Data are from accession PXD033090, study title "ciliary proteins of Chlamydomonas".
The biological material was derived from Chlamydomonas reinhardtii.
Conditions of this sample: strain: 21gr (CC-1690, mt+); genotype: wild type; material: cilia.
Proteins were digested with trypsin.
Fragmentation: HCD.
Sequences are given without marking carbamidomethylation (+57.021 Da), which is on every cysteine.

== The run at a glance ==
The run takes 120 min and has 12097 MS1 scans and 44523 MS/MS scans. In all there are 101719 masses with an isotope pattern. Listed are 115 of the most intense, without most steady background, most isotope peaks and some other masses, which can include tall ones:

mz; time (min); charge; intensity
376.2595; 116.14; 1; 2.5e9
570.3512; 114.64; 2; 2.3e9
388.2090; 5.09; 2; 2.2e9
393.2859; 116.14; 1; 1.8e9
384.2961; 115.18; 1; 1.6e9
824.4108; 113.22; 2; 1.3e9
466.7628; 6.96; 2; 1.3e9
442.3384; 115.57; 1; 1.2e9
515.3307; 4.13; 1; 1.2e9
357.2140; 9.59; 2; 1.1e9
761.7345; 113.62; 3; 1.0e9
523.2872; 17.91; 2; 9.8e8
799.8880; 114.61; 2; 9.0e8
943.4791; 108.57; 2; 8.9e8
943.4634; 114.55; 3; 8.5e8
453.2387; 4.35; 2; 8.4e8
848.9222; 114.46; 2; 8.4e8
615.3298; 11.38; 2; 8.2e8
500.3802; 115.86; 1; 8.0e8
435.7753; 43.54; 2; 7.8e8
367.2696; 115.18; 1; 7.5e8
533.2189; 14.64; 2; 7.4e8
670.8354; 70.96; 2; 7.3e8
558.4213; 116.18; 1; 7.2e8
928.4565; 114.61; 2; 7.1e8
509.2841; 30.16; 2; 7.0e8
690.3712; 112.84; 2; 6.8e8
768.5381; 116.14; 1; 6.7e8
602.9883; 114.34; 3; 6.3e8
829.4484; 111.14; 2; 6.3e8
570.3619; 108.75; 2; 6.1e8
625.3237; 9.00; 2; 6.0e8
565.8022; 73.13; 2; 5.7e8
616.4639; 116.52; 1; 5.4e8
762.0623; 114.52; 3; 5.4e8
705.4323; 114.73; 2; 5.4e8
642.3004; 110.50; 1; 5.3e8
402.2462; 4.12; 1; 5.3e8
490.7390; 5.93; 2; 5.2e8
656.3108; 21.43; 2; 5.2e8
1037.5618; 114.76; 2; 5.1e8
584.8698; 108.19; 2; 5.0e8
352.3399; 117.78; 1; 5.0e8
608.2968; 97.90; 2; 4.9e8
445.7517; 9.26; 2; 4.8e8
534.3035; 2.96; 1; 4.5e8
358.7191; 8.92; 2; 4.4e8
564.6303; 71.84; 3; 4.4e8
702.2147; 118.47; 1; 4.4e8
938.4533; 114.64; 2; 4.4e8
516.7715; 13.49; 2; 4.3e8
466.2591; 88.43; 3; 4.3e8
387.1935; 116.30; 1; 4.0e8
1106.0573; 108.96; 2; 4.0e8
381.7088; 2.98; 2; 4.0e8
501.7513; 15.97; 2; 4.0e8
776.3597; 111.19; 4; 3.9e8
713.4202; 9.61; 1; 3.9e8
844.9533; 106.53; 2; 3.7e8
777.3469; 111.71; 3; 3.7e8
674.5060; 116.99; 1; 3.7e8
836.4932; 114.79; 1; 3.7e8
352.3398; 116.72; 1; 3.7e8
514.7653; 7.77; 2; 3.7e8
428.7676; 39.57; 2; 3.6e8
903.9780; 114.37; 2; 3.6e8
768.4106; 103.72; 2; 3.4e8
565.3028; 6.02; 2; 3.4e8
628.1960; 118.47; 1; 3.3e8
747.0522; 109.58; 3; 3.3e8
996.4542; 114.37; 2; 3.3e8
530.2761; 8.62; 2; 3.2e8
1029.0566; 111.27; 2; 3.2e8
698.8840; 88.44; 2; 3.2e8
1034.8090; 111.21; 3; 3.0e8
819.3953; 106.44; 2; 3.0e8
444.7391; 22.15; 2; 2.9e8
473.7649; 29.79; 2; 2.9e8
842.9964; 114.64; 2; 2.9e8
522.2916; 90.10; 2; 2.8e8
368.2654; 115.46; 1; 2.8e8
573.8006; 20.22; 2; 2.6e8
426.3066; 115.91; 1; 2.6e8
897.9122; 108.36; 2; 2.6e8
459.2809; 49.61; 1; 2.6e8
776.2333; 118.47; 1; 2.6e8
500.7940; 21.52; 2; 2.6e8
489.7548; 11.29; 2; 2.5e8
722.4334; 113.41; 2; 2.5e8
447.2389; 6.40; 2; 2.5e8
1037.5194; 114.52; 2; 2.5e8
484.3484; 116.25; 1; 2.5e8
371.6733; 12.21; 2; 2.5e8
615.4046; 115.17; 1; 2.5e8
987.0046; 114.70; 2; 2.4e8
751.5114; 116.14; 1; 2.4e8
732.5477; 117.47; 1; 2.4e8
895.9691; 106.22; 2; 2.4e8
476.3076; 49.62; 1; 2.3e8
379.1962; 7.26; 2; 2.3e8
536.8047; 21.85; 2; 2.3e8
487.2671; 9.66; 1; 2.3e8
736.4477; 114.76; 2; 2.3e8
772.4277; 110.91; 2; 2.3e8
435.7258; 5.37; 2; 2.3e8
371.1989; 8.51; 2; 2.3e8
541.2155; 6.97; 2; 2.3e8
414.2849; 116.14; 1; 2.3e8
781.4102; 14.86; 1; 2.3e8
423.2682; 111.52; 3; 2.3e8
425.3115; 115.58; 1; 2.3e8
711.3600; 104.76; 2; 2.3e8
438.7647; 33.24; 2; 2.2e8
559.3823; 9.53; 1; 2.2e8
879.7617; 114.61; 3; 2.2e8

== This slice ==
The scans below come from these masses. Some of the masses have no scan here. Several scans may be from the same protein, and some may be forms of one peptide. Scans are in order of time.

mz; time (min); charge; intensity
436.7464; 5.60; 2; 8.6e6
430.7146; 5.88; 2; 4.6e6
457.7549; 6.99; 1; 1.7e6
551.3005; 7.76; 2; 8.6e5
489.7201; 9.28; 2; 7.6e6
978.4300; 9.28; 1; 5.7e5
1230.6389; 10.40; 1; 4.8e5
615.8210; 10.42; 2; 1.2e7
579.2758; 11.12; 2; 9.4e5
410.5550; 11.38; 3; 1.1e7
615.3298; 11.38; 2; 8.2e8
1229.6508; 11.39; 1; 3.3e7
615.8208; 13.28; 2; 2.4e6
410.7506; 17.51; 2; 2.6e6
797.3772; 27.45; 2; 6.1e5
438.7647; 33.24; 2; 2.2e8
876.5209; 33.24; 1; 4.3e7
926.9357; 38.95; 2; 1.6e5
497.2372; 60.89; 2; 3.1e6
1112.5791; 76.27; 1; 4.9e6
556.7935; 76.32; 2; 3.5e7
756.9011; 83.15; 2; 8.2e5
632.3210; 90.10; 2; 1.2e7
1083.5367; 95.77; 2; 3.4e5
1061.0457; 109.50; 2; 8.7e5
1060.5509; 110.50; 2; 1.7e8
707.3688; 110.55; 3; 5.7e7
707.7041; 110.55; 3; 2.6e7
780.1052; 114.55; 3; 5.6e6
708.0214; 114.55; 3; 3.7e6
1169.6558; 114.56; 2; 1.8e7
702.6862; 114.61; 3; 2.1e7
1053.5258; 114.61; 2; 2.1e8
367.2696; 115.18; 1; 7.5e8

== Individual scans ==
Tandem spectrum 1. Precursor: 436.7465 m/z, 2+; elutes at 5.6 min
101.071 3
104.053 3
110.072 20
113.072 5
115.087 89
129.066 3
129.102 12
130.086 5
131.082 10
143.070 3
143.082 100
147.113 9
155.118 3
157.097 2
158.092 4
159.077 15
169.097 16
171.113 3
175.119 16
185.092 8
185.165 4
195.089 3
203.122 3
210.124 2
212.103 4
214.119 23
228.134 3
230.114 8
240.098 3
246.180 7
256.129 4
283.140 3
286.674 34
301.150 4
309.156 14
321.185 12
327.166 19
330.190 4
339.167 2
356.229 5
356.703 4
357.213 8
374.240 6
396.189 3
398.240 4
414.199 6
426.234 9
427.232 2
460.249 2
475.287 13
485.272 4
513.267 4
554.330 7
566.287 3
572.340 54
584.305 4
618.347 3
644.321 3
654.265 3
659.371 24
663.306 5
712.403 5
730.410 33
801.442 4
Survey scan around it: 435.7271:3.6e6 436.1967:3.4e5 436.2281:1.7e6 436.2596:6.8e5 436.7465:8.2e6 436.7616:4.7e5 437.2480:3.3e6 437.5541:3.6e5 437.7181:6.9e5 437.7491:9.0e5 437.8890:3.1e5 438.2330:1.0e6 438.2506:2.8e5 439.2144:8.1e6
Peak assignments: {"101.07": "immonium Q", "115.09": "a(2)", "129.10": "y(1)-H2O", "130.09": "y(1)-NH3", "131.08": "int AS-CO", "143.08": "b(2)", "147.11": "y(1)", "157.10": "int SP-CO", "159.08": "int AS", "185.09": "int SP", "212.10": "int TQ-H2O", "214.12": "b(3)", "228.13": "int QV", "230.11": "int TQ", "246.18": "y(2)", "256.13": "int ASP", "283.14": "b(4)-H2O", "286.67": "y(5)²⁺", "301.15": "b(4)", "309.16": "int PTQ-H2O", "321.19": "y(6)-H2O²⁺", "327.17": "int PTQ", "330.19": "y(6)²⁺", "356.23": "y(3)-H2O", "356.70": "y(7)-H2O²⁺", "357.21": "y(3)-NH3", "374.24": "y(3)", "414.20": "int SPTQ", "426.23": "int PTQV", "475.29": "y(4)", "554.33": "y(5)-H2O", "572.34": "y(5)", "659.37": "y(6)", "712.40": "y(7)-H2O", "730.41": "y(7)", "801.44": "y(8)"}
Sequences that fit:
1. AAASPTQVK, 0.99

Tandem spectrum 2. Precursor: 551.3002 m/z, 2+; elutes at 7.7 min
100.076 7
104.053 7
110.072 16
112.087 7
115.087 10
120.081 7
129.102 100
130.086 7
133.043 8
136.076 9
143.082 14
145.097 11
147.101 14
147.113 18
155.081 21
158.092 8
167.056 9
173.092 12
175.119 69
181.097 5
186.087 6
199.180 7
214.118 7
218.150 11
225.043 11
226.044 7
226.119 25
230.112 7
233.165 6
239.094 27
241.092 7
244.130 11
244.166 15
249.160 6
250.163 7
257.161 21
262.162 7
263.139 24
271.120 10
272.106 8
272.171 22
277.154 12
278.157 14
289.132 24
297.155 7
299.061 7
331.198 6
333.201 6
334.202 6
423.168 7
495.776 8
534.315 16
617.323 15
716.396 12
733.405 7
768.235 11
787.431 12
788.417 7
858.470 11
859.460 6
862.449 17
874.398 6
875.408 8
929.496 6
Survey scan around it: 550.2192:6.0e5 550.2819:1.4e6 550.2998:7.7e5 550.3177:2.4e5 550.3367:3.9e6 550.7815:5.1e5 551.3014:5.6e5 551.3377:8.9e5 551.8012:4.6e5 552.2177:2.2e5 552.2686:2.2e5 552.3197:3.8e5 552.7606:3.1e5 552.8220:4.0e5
Peak assignments: {"129.10": "y(1)-H2O", "130.09": "y(1)-NH3", "145.10": "a(2)", "147.11": "y(1)", "155.08": "b(2)-H2O", "173.09": "b(2)", "214.12": "int AAA", "226.12": "b(3)-H2O", "244.13": "b(3)", "244.17": "y(2)", "297.16": "b(4)-H2O", "331.20": "y(3)", "617.32": "y(6)", "716.40": "y(7)", "787.43": "y(8)", "858.47": "y(9)", "929.50": "y(10)"}
Sequences that fit:
1. ATAAAVANTSPK, 0.99

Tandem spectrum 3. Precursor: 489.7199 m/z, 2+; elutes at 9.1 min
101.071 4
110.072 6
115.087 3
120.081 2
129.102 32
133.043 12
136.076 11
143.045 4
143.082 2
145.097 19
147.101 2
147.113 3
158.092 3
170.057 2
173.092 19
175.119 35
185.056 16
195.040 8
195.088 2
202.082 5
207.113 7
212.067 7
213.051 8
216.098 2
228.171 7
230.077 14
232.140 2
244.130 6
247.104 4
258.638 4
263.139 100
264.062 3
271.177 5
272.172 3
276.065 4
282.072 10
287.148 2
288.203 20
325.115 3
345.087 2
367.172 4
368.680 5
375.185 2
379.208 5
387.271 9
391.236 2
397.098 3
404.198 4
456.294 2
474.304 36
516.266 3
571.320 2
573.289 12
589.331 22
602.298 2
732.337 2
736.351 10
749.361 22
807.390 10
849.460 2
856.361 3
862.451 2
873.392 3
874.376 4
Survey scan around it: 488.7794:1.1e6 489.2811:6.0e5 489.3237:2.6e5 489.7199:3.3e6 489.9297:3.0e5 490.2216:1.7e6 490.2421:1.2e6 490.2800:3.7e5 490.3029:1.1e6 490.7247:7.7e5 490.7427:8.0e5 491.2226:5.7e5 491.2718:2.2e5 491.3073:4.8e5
Peak assignments: {"133.04": "immonium C(cam)", "158.09": "y(1)-NH3", "175.12": "y(1)", "202.08": "a(2)", "212.07": "b(2)-H2O", "213.05": "b(2)-NH3", "230.08": "b(2)", "271.18": "y(2)-NH3", "288.20": "y(2)", "375.19": "y(6)²⁺", "387.27": "y(3)", "456.29": "y(4)-H2O", "474.30": "y(4)", "571.32": "y(5)-H2O", "589.33": "y(5)", "732.34": "y(6)-NH3", "749.36": "y(6)"}
Sequences that fit:
1. DNCDSVIR, 0.99

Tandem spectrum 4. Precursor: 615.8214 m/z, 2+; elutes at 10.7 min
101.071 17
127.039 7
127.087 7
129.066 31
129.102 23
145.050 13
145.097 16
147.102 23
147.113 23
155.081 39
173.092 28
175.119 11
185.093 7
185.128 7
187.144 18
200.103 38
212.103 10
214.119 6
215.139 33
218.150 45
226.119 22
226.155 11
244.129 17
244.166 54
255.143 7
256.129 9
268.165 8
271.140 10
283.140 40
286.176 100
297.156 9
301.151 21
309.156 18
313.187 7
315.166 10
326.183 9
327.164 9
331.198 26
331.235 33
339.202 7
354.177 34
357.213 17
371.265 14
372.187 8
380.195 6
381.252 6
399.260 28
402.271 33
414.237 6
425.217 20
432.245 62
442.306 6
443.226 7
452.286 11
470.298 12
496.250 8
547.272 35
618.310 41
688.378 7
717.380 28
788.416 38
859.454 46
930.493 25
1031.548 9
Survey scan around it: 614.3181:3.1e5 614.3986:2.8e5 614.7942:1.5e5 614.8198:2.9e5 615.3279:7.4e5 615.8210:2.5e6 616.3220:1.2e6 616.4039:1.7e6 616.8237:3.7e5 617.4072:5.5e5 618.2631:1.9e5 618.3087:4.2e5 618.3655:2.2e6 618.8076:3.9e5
Relative to scan 2, this peptide measures about 129.04 Da heavier. Recurring here: scan 2's y(1), y(2) and y(3).
Peak assignments: {"101.07": "a(2)", "129.07": "b(2)", "129.10": "y(1)-H2O", "145.10": "int AT-CO", "147.11": "y(1)", "155.08": "int AT-H2O", "173.09": "int AT", "185.09": "int SP", "200.10": "b(3)", "214.12": "int AAA", "226.12": "int AAT-H2O", "226.16": "y(2)-H2O", "244.13": "int AAT", "244.17": "y(2)", "283.14": "b(4)-H2O", "301.15": "b(4)", "313.19": "y(3)-H2O", "315.17": "int AATA", "331.20": "y(3)", "354.18": "b(5)-H2O", "372.19": "b(5)", "414.24": "y(4)-H2O", "425.22": "b(6)-H2O", "432.25": "y(4)", "443.23": "b(6)", "496.25": "b(7)-H2O", "547.27": "y(5)", "618.31": "y(6)", "717.38": "y(7)", "788.42": "y(8)", "859.45": "y(9)", "930.49": "y(10)", "1031.55": "y(11)"}
Sequences that fit:
1. GAATAAAVAN(+0.98)TSPK, 0.99

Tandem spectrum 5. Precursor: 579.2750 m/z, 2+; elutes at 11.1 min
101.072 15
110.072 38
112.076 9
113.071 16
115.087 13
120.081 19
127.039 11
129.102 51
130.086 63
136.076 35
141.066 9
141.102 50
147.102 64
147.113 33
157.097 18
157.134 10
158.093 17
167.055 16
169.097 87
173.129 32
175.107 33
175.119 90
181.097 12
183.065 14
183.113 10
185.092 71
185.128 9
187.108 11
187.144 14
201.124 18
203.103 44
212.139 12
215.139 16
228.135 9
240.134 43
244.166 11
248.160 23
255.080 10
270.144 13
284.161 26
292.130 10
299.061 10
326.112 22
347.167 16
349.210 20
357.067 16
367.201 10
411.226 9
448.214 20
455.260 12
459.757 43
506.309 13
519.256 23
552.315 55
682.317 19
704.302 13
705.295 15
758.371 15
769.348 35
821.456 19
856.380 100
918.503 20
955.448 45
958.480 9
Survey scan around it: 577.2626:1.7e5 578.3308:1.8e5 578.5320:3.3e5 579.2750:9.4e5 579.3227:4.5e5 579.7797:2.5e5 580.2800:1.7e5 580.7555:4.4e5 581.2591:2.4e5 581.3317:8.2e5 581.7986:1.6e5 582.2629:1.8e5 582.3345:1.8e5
Peak assignments: {"136.08": "immonium Y", "158.09": "y(1)-NH3", "175.11": "a(2)", "175.12": "y(1)", "185.09": "b(2)-H2O", "203.10": "b(2)", "284.16": "b(3)-H2O", "347.17": "y(3)", "448.21": "y(4)", "519.26": "y(5)", "682.32": "y(6)", "769.35": "y(7)", "856.38": "y(8)", "955.45": "y(9)"}
Sequences that fit:
1. TTVSSYATGDR, 0.99

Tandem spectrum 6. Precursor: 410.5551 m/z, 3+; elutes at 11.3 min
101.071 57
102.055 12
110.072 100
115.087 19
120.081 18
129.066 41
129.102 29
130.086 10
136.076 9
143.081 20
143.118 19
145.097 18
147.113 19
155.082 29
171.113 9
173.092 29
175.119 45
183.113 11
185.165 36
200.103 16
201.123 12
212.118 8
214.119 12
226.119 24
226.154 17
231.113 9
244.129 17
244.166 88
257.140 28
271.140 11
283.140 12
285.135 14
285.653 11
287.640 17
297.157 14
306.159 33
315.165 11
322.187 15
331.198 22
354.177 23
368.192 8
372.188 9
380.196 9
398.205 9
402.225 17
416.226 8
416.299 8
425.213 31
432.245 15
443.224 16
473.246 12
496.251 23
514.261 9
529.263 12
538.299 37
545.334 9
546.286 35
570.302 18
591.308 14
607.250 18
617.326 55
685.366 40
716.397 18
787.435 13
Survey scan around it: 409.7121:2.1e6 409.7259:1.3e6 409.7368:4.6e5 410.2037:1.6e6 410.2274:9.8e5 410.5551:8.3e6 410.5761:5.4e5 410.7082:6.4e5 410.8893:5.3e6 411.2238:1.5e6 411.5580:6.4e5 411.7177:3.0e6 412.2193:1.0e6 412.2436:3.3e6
Against scan 4, the neutral mass is about 0.98 Da lighter. The peaks in common include that scan's b(2), b(3), b(5), b(6), y(1), y(2), y(3) and y(4). Shifted by that mass: scan 4's y(5) to 546.29, y(6) to 617.33, y(7) to 716.40, y(8) to 787.44.
Peak assignments: {"101.07": "a(2)", "129.07": "b(2)", "129.10": "y(1)-H2O", "130.09": "y(1)-NH3", "147.11": "y(1)", "200.10": "b(3)", "214.12": "int AAA", "226.12": "int AAT-H2O", "226.15": "y(2)-H2O", "244.13": "int AAT", "244.17": "y(2)", "283.14": "b(4)-H2O", "315.17": "int AATA", "331.20": "y(3)", "354.18": "b(5)-H2O", "372.19": "b(5)", "425.21": "b(6)-H2O", "432.25": "y(4)", "443.22": "b(6)", "496.25": "b(7)-H2O", "514.26": "b(7)", "529.26": "y(5)-NH3", "546.29": "y(5)", "617.33": "y(6)", "716.40": "y(7)", "787.44": "y(8)"}
Sequences that fit:
1. GAATAAAVANTSPK, 0.99

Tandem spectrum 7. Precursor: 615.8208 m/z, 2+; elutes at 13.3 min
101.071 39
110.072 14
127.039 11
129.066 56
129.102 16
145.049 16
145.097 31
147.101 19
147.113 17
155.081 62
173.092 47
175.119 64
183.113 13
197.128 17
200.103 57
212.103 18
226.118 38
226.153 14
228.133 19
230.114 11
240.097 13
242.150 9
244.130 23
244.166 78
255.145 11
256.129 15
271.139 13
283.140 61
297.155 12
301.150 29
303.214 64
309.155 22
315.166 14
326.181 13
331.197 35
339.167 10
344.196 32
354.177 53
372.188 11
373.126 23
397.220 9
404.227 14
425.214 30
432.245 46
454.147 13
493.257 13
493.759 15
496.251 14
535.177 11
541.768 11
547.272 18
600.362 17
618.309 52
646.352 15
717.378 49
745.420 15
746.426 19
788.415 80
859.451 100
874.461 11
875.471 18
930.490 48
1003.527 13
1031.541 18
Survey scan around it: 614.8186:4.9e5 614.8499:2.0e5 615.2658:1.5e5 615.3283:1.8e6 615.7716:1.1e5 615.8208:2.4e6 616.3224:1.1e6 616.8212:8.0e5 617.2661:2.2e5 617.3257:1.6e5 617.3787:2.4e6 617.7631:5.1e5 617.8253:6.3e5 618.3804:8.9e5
The same precursor as scan 4, but 3 min later. Recurring here: scan 4's y(4), y(5), y(6), y(7), y(8), y(9), y(10) and y(11).
Peak assignments: {"101.07": "a(2)", "129.07": "b(2)", "129.10": "y(1)-H2O", "145.10": "int AT-CO", "147.11": "y(1)", "155.08": "int AT-H2O", "173.09": "int AT", "200.10": "b(3)", "226.12": "int AAT-H2O", "226.15": "y(2)-H2O", "242.15": "int AAV", "244.13": "int AAT", "244.17": "y(2)", "283.14": "b(4)-H2O", "301.15": "b(4)", "315.17": "int AATA", "331.20": "y(3)", "344.20": "a(5)", "354.18": "b(5)-H2O", "372.19": "b(5)", "425.21": "b(6)-H2O", "432.25": "y(4)", "496.25": "b(7)-H2O", "547.27": "y(5)", "618.31": "y(6)", "717.38": "y(7)", "788.42": "y(8)", "859.45": "y(9)", "930.49": "y(10)", "1031.54": "y(11)"}
Sequences that fit:
1. GAATAAAVAN(+0.98)TSPK, 0.99

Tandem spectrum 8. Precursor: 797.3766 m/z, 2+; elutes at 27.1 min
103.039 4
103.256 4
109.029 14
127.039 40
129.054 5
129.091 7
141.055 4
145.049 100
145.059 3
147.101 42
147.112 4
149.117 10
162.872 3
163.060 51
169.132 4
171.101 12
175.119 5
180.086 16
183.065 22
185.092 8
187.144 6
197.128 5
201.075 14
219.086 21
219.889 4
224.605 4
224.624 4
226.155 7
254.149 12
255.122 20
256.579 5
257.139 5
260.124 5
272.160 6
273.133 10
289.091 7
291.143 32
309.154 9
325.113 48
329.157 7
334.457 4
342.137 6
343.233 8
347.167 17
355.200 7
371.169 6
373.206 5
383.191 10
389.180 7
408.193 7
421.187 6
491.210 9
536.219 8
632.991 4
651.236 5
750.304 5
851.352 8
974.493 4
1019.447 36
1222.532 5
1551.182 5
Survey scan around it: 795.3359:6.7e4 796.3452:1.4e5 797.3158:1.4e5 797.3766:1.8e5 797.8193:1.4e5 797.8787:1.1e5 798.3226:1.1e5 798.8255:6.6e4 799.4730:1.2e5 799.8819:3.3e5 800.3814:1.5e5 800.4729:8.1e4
Peak assignments: {"147.11": "y(1)", "254.15": "b(3)-H2O", "272.16": "b(3)", "355.20": "b(4)-H2O", "373.21": "b(4)", "421.19": "y(3)", "536.22": "y(4)", "651.24": "y(5)", "750.30": "y(6)", "851.35": "y(7)", "1019.45": "y(9)"}
Sequences that fit:
1. GTITTTPATVDDCNK, 0.90

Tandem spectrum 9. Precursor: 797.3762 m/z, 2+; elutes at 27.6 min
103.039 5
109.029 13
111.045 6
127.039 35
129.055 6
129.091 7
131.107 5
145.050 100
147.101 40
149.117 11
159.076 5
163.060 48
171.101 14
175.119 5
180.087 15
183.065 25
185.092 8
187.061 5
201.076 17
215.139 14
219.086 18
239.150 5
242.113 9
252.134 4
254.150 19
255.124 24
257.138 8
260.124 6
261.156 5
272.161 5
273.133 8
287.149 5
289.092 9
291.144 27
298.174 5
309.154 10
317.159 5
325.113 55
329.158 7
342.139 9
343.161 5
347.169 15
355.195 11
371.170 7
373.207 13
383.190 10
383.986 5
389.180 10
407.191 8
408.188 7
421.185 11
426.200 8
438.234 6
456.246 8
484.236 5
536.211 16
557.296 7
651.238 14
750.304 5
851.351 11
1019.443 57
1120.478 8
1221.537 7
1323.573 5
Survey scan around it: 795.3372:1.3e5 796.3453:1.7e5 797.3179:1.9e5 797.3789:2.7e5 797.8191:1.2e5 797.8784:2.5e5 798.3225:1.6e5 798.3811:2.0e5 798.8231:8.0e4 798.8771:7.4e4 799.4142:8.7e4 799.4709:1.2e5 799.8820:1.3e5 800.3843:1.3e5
Same precursor as scan 8. Recurring here: that scan's b(3), b(4), y(3), y(4), y(5), y(6), y(7) and y(9).
Peak assignments: {"159.08": "b(2)", "254.15": "b(3)-H2O", "261.16": "y(2)", "272.16": "b(3)", "355.20": "b(4)-H2O", "373.21": "b(4)", "421.19": "y(3)", "456.25": "b(5)-H2O", "484.24": "int PATVD", "536.21": "y(4)", "557.30": "b(6)-H2O", "651.24": "y(5)", "750.30": "y(6)", "851.35": "y(7)", "1019.44": "y(9)", "1120.48": "y(10)", "1221.54": "y(11)"}
Sequences that fit:
1. GTITTTPATVDDCNK, 0.99

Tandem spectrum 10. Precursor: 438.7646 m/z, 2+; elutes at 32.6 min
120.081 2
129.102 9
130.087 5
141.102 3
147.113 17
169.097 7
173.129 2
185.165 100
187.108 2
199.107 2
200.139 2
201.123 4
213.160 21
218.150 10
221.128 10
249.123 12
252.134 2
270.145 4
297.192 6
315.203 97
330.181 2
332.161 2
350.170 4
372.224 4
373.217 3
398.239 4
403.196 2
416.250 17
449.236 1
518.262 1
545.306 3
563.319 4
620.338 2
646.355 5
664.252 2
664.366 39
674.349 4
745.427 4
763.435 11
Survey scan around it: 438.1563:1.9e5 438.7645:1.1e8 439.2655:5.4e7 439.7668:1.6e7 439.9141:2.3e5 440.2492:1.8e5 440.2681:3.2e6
Peak assignments: {"120.08": "immonium F", "129.10": "y(1)-H2O", "130.09": "y(1)-NH3", "141.10": "int PA-CO", "147.11": "y(1)", "169.10": "int PA", "185.17": "a(2)", "199.11": "int TP", "200.14": "y(2)-H2O", "201.12": "y(2)-NH3", "213.16": "b(2)", "218.15": "y(2)", "221.13": "int TF-CO", "249.12": "int TF", "252.13": "int TPA-H2O", "270.15": "int TPA", "297.19": "y(3)-H2O", "315.20": "y(3)", "332.16": "int TFT-H2O", "350.17": "int TFT", "373.22": "y(7)-H2O²⁺", "398.24": "y(4)-H2O", "416.25": "y(4)", "449.24": "int VTFT", "545.31": "y(5)-H2O", "563.32": "y(5)", "646.36": "y(6)-H2O", "664.37": "y(6)", "745.43": "y(7)-H2O", "763.44": "y(7)"}
Sequences that fit:
1. IVTFTPAK, 0.99

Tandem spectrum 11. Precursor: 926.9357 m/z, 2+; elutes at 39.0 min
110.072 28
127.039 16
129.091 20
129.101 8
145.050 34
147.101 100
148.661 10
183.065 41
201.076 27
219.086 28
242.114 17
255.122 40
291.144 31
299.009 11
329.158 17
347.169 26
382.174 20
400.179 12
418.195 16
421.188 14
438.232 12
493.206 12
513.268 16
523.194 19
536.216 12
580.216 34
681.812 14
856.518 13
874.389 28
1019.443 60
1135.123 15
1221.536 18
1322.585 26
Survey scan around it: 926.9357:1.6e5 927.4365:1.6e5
Compared with scan 8, the neutral mass is about 259.12 Da heavier. The peaks in common include scan 8's y(3), y(4) and y(9).
Peak assignments: {"129.10": "y(1)-H2O", "242.11": "b(3)-H2O", "400.18": "b(5)-H2O", "418.20": "b(5)", "421.19": "y(3)", "513.27": "b(6)-H2O", "536.22": "y(4)", "1019.44": "y(9)", "1221.54": "y(11)", "1322.59": "y(12)"}
Sequences that fit:
1. SATGTITTTPATVDDCNK, 0.90

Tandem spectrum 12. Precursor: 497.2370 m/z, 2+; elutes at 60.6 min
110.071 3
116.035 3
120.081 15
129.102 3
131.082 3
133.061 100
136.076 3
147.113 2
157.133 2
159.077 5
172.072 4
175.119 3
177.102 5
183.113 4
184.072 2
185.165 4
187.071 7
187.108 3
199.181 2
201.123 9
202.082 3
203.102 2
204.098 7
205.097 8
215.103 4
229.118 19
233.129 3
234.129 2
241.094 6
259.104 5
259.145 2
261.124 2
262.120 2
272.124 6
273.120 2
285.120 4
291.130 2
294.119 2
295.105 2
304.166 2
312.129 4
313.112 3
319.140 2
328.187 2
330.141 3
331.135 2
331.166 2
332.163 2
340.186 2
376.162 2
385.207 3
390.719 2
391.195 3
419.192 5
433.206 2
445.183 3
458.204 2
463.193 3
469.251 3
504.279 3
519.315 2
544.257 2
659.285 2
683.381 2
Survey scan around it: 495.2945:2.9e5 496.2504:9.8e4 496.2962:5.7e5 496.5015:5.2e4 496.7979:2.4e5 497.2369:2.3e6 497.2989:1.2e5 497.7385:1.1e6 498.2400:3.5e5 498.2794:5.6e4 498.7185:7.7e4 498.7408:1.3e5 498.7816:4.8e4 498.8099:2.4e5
Peak assignments: {"116.04": "y(1)-NH3", "120.08": "immonium F", "131.08": "int SA-CO", "133.06": "y(1)", "159.08": "int SA", "172.07": "int GN", "177.10": "int GF-CO", "184.07": "int NS-H2O", "187.07": "y(2)-NH3", "187.11": "int DV-CO", "201.12": "a(2)", "202.08": "int NS", "204.10": "y(2)", "205.10": "int GF", "215.10": "int DV", "229.12": "b(2)", "241.09": "int GNS-H2O", "259.10": "int GNS", "262.12": "int GFG", "272.12": "int DVG", "273.12": "y(3)-H2O", "291.13": "y(3)", "304.17": "int VGF", "319.14": "int FGN", "328.19": "b(3)", "330.14": "int GNSA", "376.16": "int GFGN", "385.21": "b(4)", "419.19": "int DVGF"}
Sequences that fit:
1. IDVGFGNSAN, 0.99

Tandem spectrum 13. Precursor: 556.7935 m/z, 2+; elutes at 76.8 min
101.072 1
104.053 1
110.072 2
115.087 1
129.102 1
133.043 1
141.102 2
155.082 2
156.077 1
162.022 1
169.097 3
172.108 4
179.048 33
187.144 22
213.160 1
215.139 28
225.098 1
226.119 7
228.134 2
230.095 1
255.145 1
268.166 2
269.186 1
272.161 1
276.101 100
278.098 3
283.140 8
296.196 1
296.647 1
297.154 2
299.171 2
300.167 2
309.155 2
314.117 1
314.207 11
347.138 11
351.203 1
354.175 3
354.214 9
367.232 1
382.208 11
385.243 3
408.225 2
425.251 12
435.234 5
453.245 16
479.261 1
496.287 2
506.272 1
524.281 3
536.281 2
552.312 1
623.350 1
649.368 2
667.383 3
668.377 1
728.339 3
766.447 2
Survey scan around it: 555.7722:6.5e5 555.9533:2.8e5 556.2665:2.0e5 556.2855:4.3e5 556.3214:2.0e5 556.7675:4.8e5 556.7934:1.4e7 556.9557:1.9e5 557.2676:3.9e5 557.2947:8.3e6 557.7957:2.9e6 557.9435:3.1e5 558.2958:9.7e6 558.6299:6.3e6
Peak assignments: {"133.04": "immonium C(cam)", "141.10": "int AP-CO", "155.08": "int PG", "169.10": "int AP", "179.05": "y(1)", "187.14": "a(2)", "213.16": "int LV", "215.14": "b(2)", "226.12": "int APG", "228.13": "int AGV", "268.17": "int VAP", "276.10": "y(2)", "283.14": "int PGAG", "296.20": "b(3)-H2O", "297.15": "int APGA", "299.17": "int AGVA", "314.21": "b(3)", "347.14": "y(3)", "367.23": "b(4)-H2O", "382.21": "int PGAGV", "385.24": "b(4)", "453.25": "int PGAGVA", "649.37": "b(8)-H2O", "667.38": "b(8)", "728.34": "y(8)", "766.45": "b(9)"}
Sequences that fit:
1. TLVAPGAGVAPC, 0.99

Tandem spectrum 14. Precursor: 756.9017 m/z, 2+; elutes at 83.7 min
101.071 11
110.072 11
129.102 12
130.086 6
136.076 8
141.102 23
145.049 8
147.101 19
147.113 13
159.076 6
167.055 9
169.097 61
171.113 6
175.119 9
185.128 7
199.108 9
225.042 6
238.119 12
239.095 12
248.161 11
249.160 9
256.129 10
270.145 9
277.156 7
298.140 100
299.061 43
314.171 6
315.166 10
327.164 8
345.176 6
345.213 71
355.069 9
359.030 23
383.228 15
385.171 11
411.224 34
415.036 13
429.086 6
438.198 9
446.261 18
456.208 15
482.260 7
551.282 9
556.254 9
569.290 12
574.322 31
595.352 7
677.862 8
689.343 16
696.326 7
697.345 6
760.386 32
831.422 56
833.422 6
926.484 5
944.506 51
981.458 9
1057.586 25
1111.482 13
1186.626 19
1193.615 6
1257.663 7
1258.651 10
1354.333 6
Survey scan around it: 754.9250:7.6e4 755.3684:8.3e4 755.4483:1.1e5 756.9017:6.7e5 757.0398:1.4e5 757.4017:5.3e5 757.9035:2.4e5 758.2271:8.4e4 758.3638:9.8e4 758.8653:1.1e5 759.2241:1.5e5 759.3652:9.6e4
Peak assignments: {"129.10": "y(1)-H2O", "130.09": "y(1)-NH3", "141.10": "int PA-CO", "147.11": "y(1)", "159.08": "b(2)", "169.10": "int PA", "171.11": "int TP-CO", "185.13": "int LA", "199.11": "int TP", "238.12": "b(3)-H2O", "248.16": "y(2)", "256.13": "b(3)", "270.15": "int ATP", "298.14": "int PAE", "314.17": "int AEI", "327.16": "b(4)", "345.21": "y(3)", "385.17": "int SPAE", "411.22": "int PAEI", "438.20": "b(5)-H2O", "446.26": "y(4)", "456.21": "b(5)", "551.28": "b(6)-H2O", "569.29": "b(6)", "574.32": "y(6)", "677.86": "y(14)²⁺", "689.34": "y(7)", "760.39": "y(8)", "831.42": "y(9)", "926.48": "y(10)-H2O", "944.51": "y(10)", "1057.59": "y(11)", "1186.63": "y(12)", "1257.66": "y(13)"}
Sequences that fit:
1. ASPAEILAADGATPTK, 0.99

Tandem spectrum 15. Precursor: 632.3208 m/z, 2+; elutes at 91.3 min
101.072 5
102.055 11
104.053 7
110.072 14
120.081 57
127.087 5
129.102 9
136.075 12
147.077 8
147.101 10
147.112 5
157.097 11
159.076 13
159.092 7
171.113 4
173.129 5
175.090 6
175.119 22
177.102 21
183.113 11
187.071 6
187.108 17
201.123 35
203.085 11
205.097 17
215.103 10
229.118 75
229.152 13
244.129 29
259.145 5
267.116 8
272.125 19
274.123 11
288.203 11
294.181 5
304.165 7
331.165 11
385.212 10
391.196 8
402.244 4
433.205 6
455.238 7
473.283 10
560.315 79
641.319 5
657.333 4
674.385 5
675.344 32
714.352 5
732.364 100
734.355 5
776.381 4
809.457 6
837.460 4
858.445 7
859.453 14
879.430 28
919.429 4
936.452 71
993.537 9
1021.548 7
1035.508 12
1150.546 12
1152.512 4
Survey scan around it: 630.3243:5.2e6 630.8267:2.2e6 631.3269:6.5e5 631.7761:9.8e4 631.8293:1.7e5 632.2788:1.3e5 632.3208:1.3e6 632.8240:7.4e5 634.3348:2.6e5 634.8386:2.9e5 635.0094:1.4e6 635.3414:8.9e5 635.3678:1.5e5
Peak assignments: {"120.08": "immonium F", "129.10": "int VG-CO", "157.10": "int VG", "159.08": "int SA", "175.12": "y(1)", "177.10": "int GF-CO", "187.11": "int DV-CO", "201.12": "a(2)", "205.10": "int GF", "215.10": "int DV", "229.12": "b(2)", "272.13": "int DVG", "288.20": "y(2)", "304.17": "int VGF", "385.21": "b(4)", "402.24": "y(3)", "473.28": "y(4)", "560.32": "y(5)", "657.33": "y(6)-H2O", "675.34": "y(6)", "714.35": "y(7)-H2O", "732.36": "y(7)", "879.43": "y(8)", "919.43": "y(9)-NH3", "936.45": "y(9)", "1035.51": "y(10)", "1150.55": "y(11)"}
Sequences that fit:
1. IDVGFGN(+0.98)SANLR, 0.99

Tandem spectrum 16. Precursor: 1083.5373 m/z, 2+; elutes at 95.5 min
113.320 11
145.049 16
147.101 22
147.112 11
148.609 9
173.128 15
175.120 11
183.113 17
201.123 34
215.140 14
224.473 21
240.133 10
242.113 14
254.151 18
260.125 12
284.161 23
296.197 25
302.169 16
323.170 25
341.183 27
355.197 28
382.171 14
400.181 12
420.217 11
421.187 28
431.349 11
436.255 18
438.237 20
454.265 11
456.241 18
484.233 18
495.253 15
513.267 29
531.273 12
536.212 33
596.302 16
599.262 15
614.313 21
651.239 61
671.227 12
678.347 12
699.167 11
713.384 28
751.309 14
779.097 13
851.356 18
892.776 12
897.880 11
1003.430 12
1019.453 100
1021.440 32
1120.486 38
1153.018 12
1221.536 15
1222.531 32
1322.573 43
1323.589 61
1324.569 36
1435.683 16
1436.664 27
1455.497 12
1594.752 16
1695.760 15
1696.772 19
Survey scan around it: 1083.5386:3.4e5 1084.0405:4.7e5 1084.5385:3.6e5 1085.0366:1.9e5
Against scan 11, the neutral mass is about 313.20 Da heavier. Shared peaks include scan 11's y(3), y(4), y(9), y(11) and y(12).
Peak assignments: {"147.11": "y(1)", "173.13": "a(2)", "183.11": "b(2)-H2O", "201.12": "b(2)", "242.11": "int SAT-H2O", "260.13": "int SAT", "284.16": "int TLS-H2O", "296.20": "b(3)-H2O", "302.17": "int TLS", "421.19": "y(3)", "454.27": "b(5)-H2O", "536.21": "y(4)", "599.26": "int PATVDD", "651.24": "y(5)", "713.38": "b(8)-H2O", "851.36": "y(7)", "1019.45": "y(9)", "1120.49": "y(10)", "1221.54": "y(11)", "1322.57": "y(12)", "1435.68": "y(13)"}
Sequences that fit:
1. VTLSATGTITTTPATVDDCNK, 0.99

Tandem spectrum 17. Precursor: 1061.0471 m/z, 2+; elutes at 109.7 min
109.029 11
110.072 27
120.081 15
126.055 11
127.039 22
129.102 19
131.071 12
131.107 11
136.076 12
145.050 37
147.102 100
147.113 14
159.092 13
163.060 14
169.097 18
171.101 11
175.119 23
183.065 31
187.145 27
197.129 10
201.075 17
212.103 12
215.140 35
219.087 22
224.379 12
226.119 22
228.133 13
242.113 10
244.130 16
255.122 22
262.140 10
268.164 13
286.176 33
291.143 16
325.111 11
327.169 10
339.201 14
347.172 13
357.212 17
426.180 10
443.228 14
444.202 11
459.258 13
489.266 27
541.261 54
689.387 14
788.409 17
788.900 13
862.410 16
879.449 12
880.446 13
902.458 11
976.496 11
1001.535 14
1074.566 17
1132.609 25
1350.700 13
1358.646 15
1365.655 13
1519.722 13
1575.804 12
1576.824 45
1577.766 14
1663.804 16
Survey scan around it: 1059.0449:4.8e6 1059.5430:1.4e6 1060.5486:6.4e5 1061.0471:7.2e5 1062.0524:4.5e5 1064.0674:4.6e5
Peak assignments: {"129.10": "y(1)-H2O", "147.11": "y(1)", "187.15": "a(2)", "197.13": "b(2)-H2O", "215.14": "b(2)", "228.13": "int VAG", "244.13": "y(2)-H2O", "262.14": "y(2)", "268.16": "b(3)-H2O", "286.18": "b(3)", "339.20": "b(4)-H2O", "357.21": "b(4)", "489.27": "y(4)", "689.39": "y(6)", "788.41": "y(15)²⁺", "1132.61": "y(11)", "1575.80": "y(15)"}
Sequences that fit:
1. TLAATSPCSVAGTTLTVNLDK selected as M+1, 0.75

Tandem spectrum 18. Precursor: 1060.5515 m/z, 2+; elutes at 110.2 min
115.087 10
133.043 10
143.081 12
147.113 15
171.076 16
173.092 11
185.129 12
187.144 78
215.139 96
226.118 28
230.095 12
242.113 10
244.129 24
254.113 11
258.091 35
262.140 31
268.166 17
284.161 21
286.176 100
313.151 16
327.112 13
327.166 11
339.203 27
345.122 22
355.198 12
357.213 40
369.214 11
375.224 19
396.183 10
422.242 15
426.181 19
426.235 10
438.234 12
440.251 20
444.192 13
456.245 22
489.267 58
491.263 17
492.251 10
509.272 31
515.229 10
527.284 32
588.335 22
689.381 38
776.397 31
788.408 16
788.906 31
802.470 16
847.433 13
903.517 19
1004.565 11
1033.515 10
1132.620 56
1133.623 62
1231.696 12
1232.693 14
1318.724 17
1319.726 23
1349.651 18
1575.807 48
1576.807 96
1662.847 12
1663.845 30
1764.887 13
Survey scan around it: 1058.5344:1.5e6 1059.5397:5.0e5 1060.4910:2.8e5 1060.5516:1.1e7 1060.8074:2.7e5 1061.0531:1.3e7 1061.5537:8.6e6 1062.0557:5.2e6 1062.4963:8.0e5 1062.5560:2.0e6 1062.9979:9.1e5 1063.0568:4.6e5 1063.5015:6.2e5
Peak assignments: {"115.09": "int AA-CO", "133.04": "immonium C(cam)", "143.08": "int AA", "147.11": "y(1)", "173.09": "int AT", "185.13": "int LA", "187.14": "a(2)", "215.14": "b(2)", "230.10": "int PC-CO", "244.13": "y(2)-H2O", "258.09": "int PC", "262.14": "y(2)", "268.17": "b(3)-H2O", "286.18": "b(3)", "327.11": "int SPC-H2O", "339.20": "b(4)-H2O", "345.12": "int SPC", "357.21": "b(4)", "375.22": "y(3)", "440.25": "b(5)-H2O", "444.19": "int PCSV", "489.27": "y(4)", "515.23": "int PCSVA", "527.28": "b(6)-H2O", "588.34": "y(5)", "689.38": "y(6)", "788.41": "y(15)²⁺", "802.47": "y(7)", "903.52": "y(8)", "1004.57": "y(9)", "1132.62": "y(11)", "1133.62": "y(11) 13C", "1231.70": "y(12)", "1232.69": "y(12) 13C", "1318.72": "y(13)", "1319.73": "y(13) 13C", "1575.81": "y(15)", "1662.85": "y(16)"}
Sequences that fit:
1. TLAATSPCSVAGTTLTVNLDK, 0.99

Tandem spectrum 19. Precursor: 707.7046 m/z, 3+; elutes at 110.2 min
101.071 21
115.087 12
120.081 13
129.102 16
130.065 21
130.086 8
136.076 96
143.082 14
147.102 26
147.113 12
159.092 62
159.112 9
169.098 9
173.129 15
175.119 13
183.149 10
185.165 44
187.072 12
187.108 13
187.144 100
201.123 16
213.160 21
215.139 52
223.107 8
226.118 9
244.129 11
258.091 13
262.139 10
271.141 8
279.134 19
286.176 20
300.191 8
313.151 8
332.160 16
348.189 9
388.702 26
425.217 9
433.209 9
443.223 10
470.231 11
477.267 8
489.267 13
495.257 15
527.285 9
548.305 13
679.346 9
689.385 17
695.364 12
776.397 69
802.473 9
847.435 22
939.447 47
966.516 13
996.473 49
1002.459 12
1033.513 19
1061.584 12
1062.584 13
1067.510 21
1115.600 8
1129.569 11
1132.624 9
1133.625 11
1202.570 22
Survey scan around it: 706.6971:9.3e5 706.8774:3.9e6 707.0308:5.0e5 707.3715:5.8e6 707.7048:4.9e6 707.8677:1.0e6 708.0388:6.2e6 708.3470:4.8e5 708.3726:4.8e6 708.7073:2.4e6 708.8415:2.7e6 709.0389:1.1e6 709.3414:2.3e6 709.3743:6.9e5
Peak assignments: {"129.10": "y(1)-H2O", "130.09": "y(1)-NH3", "147.11": "y(1)", "187.14": "a(2)", "215.14": "b(2)", "244.13": "y(2)-H2O", "262.14": "y(2)", "286.18": "b(3)", "489.27": "y(4)", "527.29": "b(6)-H2O", "689.39": "y(6)", "802.47": "y(7)", "1061.58": "y(10)", "1062.58": "y(10) 13C", "1115.60": "y(11)-NH3", "1132.62": "y(11)", "1133.63": "y(11) 13C"}
Sequences that fit:
1. TLAATSPCSVAGTTLTVNLDK selected as M+1, 0.90

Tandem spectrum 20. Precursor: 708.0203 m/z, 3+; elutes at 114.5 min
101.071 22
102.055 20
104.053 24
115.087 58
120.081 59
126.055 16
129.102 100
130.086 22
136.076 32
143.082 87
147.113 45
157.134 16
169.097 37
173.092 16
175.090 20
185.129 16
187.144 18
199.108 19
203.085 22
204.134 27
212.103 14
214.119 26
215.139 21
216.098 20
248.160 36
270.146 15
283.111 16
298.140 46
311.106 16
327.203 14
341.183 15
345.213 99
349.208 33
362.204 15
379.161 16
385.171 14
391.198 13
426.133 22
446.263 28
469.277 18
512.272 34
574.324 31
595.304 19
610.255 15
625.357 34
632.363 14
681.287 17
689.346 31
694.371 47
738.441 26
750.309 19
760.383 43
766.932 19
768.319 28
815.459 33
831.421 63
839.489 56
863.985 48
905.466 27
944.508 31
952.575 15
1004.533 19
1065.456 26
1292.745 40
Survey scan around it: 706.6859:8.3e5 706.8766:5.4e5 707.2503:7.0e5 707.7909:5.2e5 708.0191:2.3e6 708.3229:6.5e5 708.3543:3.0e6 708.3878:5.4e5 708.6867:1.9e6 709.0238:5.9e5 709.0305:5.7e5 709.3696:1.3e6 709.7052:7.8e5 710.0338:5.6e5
Relative to scan 14, the neutral mass is about 609.25 Da heavier. Recurring here: scan 14's y(2), y(3), y(4), y(6), y(7), y(8), y(9) and y(10). Shifted by that mass: scan 14's b(2) to 768.32 (b(7) here), b(5) to 1065.46 (b(10) here).
Peak assignments: {"102.06": "immonium E", "104.05": "immonium M", "129.10": "y(1)-H2O", "130.09": "y(1)-NH3", "136.08": "immonium Y", "147.11": "y(1)", "248.16": "y(2)", "270.15": "int ATP", "283.11": "a(2)", "298.14": "int PAE", "311.11": "b(2)", "327.20": "y(3)-H2O", "345.21": "y(3)", "385.17": "int SPAE", "426.13": "b(3)", "446.26": "y(4)", "574.32": "y(6)", "610.26": "b(5)", "681.29": "b(6)", "689.35": "y(7)", "750.31": "b(7)-H2O", "760.38": "y(8)", "768.32": "b(7)", "831.42": "y(9)", "944.51": "y(10)", "1065.46": "b(10)"}
Sequences that fit:
1. M(+15.99)YDLAASPAEILAADGATPTK, 0.99

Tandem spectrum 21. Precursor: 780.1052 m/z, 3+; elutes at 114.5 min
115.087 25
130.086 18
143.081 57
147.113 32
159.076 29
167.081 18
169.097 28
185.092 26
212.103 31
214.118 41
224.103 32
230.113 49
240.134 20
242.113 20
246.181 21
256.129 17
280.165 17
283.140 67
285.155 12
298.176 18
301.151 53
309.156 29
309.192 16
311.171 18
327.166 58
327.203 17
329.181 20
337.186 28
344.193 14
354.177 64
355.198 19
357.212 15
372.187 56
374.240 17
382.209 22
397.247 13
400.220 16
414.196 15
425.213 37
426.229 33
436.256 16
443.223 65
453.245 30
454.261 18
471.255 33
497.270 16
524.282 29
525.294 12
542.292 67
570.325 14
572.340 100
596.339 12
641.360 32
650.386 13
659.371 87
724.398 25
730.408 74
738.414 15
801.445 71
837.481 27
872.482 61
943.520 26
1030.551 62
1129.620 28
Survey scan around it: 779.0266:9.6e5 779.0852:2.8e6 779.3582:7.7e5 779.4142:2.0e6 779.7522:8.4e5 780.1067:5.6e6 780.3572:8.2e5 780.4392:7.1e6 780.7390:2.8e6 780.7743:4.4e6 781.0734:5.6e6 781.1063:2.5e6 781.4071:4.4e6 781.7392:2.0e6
Compared with scan 1, the neutral mass is about 1465.82 Da heavier. Recurring here: scan 1's b(4), y(1), y(2), y(3), y(5), y(6), y(7) and y(8).
Peak assignments: {"115.09": "a(2)", "130.09": "y(1)-NH3", "143.08": "b(2)", "147.11": "y(1)", "159.08": "int AS", "167.08": "int PS-H2O", "185.09": "int PS", "212.10": "int TQ-H2O", "214.12": "b(3)", "224.10": "int GPS-H2O", "230.11": "int TQ", "242.11": "int GPS", "246.18": "y(2)", "256.13": "int ASP", "280.17": "int PSI-H2O", "283.14": "b(4)-H2O", "285.16": "int AAAA", "298.18": "int PSI", "301.15": "b(4)", "309.16": "int PTQ-H2O", "311.17": "int TQV-H2O", "327.17": "int PTQ", "329.18": "int TQV", "344.19": "a(5)", "354.18": "b(5)-H2O", "355.20": "int IGPS", "357.21": "y(3)-NH3", "372.19": "b(5)", "374.24": "y(3)", "414.20": "int SPTQ", "425.21": "b(6)-H2O", "443.22": "b(6)", "524.28": "b(7)-H2O", "542.29": "b(7)", "572.34": "y(5)", "641.36": "b(8)", "659.37": "y(6)", "724.40": "b(9)-H2O", "730.41": "y(7)", "801.45": "y(8)", "837.48": "b(10)-H2O", "872.48": "y(9)", "943.52": "y(10)", "1030.55": "y(11)", "1129.62": "y(12)"}
Sequences that fit:
1. AAASAAVVTIGPSIVSAAAASPTQVK, 0.99

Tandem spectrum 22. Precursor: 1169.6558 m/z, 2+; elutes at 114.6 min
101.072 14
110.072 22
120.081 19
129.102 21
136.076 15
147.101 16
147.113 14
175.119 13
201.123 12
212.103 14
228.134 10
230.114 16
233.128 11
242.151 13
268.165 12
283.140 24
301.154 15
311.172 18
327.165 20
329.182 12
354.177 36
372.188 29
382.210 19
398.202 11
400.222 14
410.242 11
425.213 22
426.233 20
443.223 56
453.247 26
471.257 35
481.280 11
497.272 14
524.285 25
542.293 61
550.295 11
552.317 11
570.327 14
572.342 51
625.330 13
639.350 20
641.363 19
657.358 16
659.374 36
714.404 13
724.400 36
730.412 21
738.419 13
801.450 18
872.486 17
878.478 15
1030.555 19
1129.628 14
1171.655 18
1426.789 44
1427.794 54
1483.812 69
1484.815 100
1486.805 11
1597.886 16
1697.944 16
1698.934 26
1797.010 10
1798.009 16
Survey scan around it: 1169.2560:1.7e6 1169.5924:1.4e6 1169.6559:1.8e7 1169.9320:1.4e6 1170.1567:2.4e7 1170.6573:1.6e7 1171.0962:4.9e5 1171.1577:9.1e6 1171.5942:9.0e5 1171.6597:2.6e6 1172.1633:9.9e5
The same neutral mass as scan 21, at another charge and at about the same time. Shared peaks include scan 21's y(1), y(5), y(6), y(7), y(8), y(9), y(11) and y(12).
Peak assignments: {"101.07": "immonium Q", "129.10": "y(1)-H2O", "147.11": "y(1)", "201.12": "int VT", "212.10": "int TQ-H2O", "228.13": "int QV", "230.11": "int TQ", "242.15": "int AAV", "268.17": "int IGP", "283.14": "b(4)-H2O", "301.15": "b(4)", "311.17": "int TQV-H2O", "327.17": "int PTQ", "329.18": "int TQV", "354.18": "b(5)-H2O", "372.19": "b(5)", "425.21": "b(6)-H2O", "426.23": "int PTQV", "443.22": "b(6)", "524.29": "b(7)-H2O", "542.29": "b(7)", "572.34": "y(5)", "641.36": "b(8)", "659.37": "y(6)", "724.40": "b(9)-H2O", "730.41": "y(7)", "801.45": "y(8)", "872.49": "y(9)", "1030.56": "y(11)", "1129.63": "y(12)", "1426.79": "y(15)", "1427.79": "y(15) 13C", "1483.81": "y(16)", "1484.82": "y(16) 13C", "1697.94": "y(18)", "1698.93": "y(18) 13C", "1797.01": "y(19)", "1798.01": "y(19) 13C"}
Sequences that fit:
1. AAASAAVVTIGPSIVSAAAASPTQVK, 0.98

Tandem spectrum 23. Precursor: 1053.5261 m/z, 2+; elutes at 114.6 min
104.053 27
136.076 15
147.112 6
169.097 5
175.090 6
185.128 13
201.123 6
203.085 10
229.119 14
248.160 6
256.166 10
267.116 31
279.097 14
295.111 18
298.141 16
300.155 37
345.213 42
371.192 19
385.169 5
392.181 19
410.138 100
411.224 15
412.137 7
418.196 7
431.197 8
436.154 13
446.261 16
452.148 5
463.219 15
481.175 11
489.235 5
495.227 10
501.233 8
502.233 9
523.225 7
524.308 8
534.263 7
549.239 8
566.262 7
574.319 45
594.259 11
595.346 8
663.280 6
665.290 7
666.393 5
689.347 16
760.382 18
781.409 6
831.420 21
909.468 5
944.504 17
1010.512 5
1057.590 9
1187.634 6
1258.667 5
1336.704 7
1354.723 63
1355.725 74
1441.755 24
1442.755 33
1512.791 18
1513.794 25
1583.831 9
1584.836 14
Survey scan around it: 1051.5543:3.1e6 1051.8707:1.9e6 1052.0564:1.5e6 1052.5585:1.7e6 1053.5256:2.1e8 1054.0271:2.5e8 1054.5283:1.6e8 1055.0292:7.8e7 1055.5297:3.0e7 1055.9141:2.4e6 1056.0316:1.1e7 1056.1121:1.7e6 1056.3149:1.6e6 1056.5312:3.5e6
Relative to scan 20, the neutral mass is about 16.00 Da lighter. Recurring here: that scan's y(2), y(3), y(4), y(6), y(7), y(8), y(9) and y(10). Shifted by that mass: that scan's b(2) to 295.11, b(3) to 410.14, b(5) to 594.26, b(6) to 665.29.
Peak assignments: {"104.05": "immonium M", "136.08": "immonium Y", "147.11": "y(1)", "169.10": "int PA", "185.13": "int LA", "201.12": "int DL-CO", "229.12": "int DL", "248.16": "y(2)", "256.17": "int LAA", "267.12": "a(2)", "279.10": "int YD", "295.11": "b(2)", "298.14": "int PAE", "300.16": "int DLA", "345.21": "y(3)", "371.19": "int DLAA", "385.17": "int SPAE", "392.18": "int YDL", "410.14": "b(3)", "411.22": "int PAEI", "446.26": "y(4)", "463.22": "int YDLA", "495.23": "a(4)", "523.23": "b(4)", "524.31": "int PAEIL", "566.26": "a(5)", "574.32": "y(6)", "594.26": "b(5)", "595.35": "int PAEILA", "665.29": "b(6)", "689.35": "y(7)", "760.38": "y(8)", "831.42": "y(9)", "944.50": "y(10)", "1057.59": "y(11)", "1336.70": "y(14)-H2O", "1354.72": "y(14)", "1355.73": "y(14) 13C", "1441.76": "y(15)", "1442.76": "y(15) 13C", "1512.79": "y(16)", "1513.79": "y(16) 13C", "1583.83": "y(17)", "1584.84": "y(17) 13C"}
Sequences that fit:
1. MYDLAASPAEILAADGATPTK, 0.99

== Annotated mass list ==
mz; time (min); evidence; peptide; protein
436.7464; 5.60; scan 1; AAASPTQVK; Uncharacterized protein (A0A2K3DCH9)
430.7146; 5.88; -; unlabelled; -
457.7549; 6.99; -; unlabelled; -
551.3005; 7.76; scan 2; ATAAAVANTSPK; Uncharacterized protein (A0A2K3DCH9)
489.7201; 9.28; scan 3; DNCDSVIR; Uncharacterized protein (A0A2K3DCH9)
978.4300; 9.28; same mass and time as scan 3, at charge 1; DNCDSVIR; Uncharacterized protein (A0A2K3DCH9)
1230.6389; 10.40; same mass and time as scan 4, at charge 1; GAATAAAVAN(+0.98)TSPK; Uncharacterized protein (A0A2K3DCH9)
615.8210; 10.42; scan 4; GAATAAAVAN(+0.98)TSPK; Uncharacterized protein (A0A2K3DCH9)
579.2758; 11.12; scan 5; TTVSSYATGDR; Uncharacterized protein (A0A2K3DCH9)
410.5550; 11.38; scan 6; GAATAAAVANTSPK; Uncharacterized protein (A0A2K3DCH9)
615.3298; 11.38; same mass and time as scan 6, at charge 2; GAATAAAVANTSPK; Uncharacterized protein (A0A2K3DCH9)
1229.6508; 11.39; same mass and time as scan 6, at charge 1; GAATAAAVANTSPK; Uncharacterized protein (A0A2K3DCH9)
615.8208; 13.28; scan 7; GAATAAAVAN(+0.98)TSPK; Uncharacterized protein (A0A2K3DCH9)
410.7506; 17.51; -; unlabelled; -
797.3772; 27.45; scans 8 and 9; GTITTTPATVDDCNK; Uncharacterized protein (A0A2K3DCH9)
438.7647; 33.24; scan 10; IVTFTPAK; Uncharacterized protein (A0A2K3DCH9)
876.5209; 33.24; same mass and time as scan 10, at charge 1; IVTFTPAK; Uncharacterized protein (A0A2K3DCH9)
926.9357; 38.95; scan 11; SATGTITTTPATVDDCNK; Uncharacterized protein (A0A2K3DCH9)
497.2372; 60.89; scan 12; IDVGFGNSAN; Uncharacterized protein (A0A2K3DCH9)
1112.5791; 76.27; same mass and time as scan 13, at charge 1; TLVAPGAGVAPC; Uncharacterized protein (A0A2K3DCH9)
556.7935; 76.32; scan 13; TLVAPGAGVAPC; Uncharacterized protein (A0A2K3DCH9)
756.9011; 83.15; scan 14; ASPAEILAADGATPTK; Uncharacterized protein (A0A2K3DCH9)
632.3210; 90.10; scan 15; IDVGFGN(+0.98)SANLR; Uncharacterized protein (A0A2K3DCH9)
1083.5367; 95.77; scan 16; VTLSATGTITTTPATVDDCNK; Uncharacterized protein (A0A2K3DCH9)
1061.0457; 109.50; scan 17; TLAATSPCSVAGTTLTVNLDK selected as M+1 (uncertain); Uncharacterized protein (A0A2K3DCH9), if the peptide is right
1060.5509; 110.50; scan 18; TLAATSPCSVAGTTLTVNLDK; Uncharacterized protein (A0A2K3DCH9)
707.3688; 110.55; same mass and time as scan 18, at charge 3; TLAATSPCSVAGTTLTVNLDK; Uncharacterized protein (A0A2K3DCH9)
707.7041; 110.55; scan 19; TLAATSPCSVAGTTLTVNLDK selected as M+1; Uncharacterized protein (A0A2K3DCH9)
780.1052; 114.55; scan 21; AAASAAVVTIGPSIVSAAAASPTQVK; Uncharacterized protein (A0A2K3DCH9)
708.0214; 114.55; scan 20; M(+15.99)YDLAASPAEILAADGATPTK; Uncharacterized protein (A0A2K3DCH9)
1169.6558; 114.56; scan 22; AAASAAVVTIGPSIVSAAAASPTQVK; Uncharacterized protein (A0A2K3DCH9)
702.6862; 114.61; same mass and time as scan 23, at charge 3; MYDLAASPAEILAADGATPTK; Uncharacterized protein (A0A2K3DCH9)
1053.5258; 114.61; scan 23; MYDLAASPAEILAADGATPTK; Uncharacterized protein (A0A2K3DCH9)
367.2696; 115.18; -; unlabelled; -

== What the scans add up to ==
- Scans 1, 2, 3, 4, 5, 6, 7, 8, 9, 10, 11, 12, 13, 14, 15, 16, 18, 19, 20, 21, 22 and 23: 16 peptides of Uncharacterized protein (CHLRE_09g392867v5, A0A2K3DCH9). These scans cover residues 2869-2897, 2908-2919, 2934-2970 and 2979-3054 of its 4389 residues. Scan 17 may belong here too.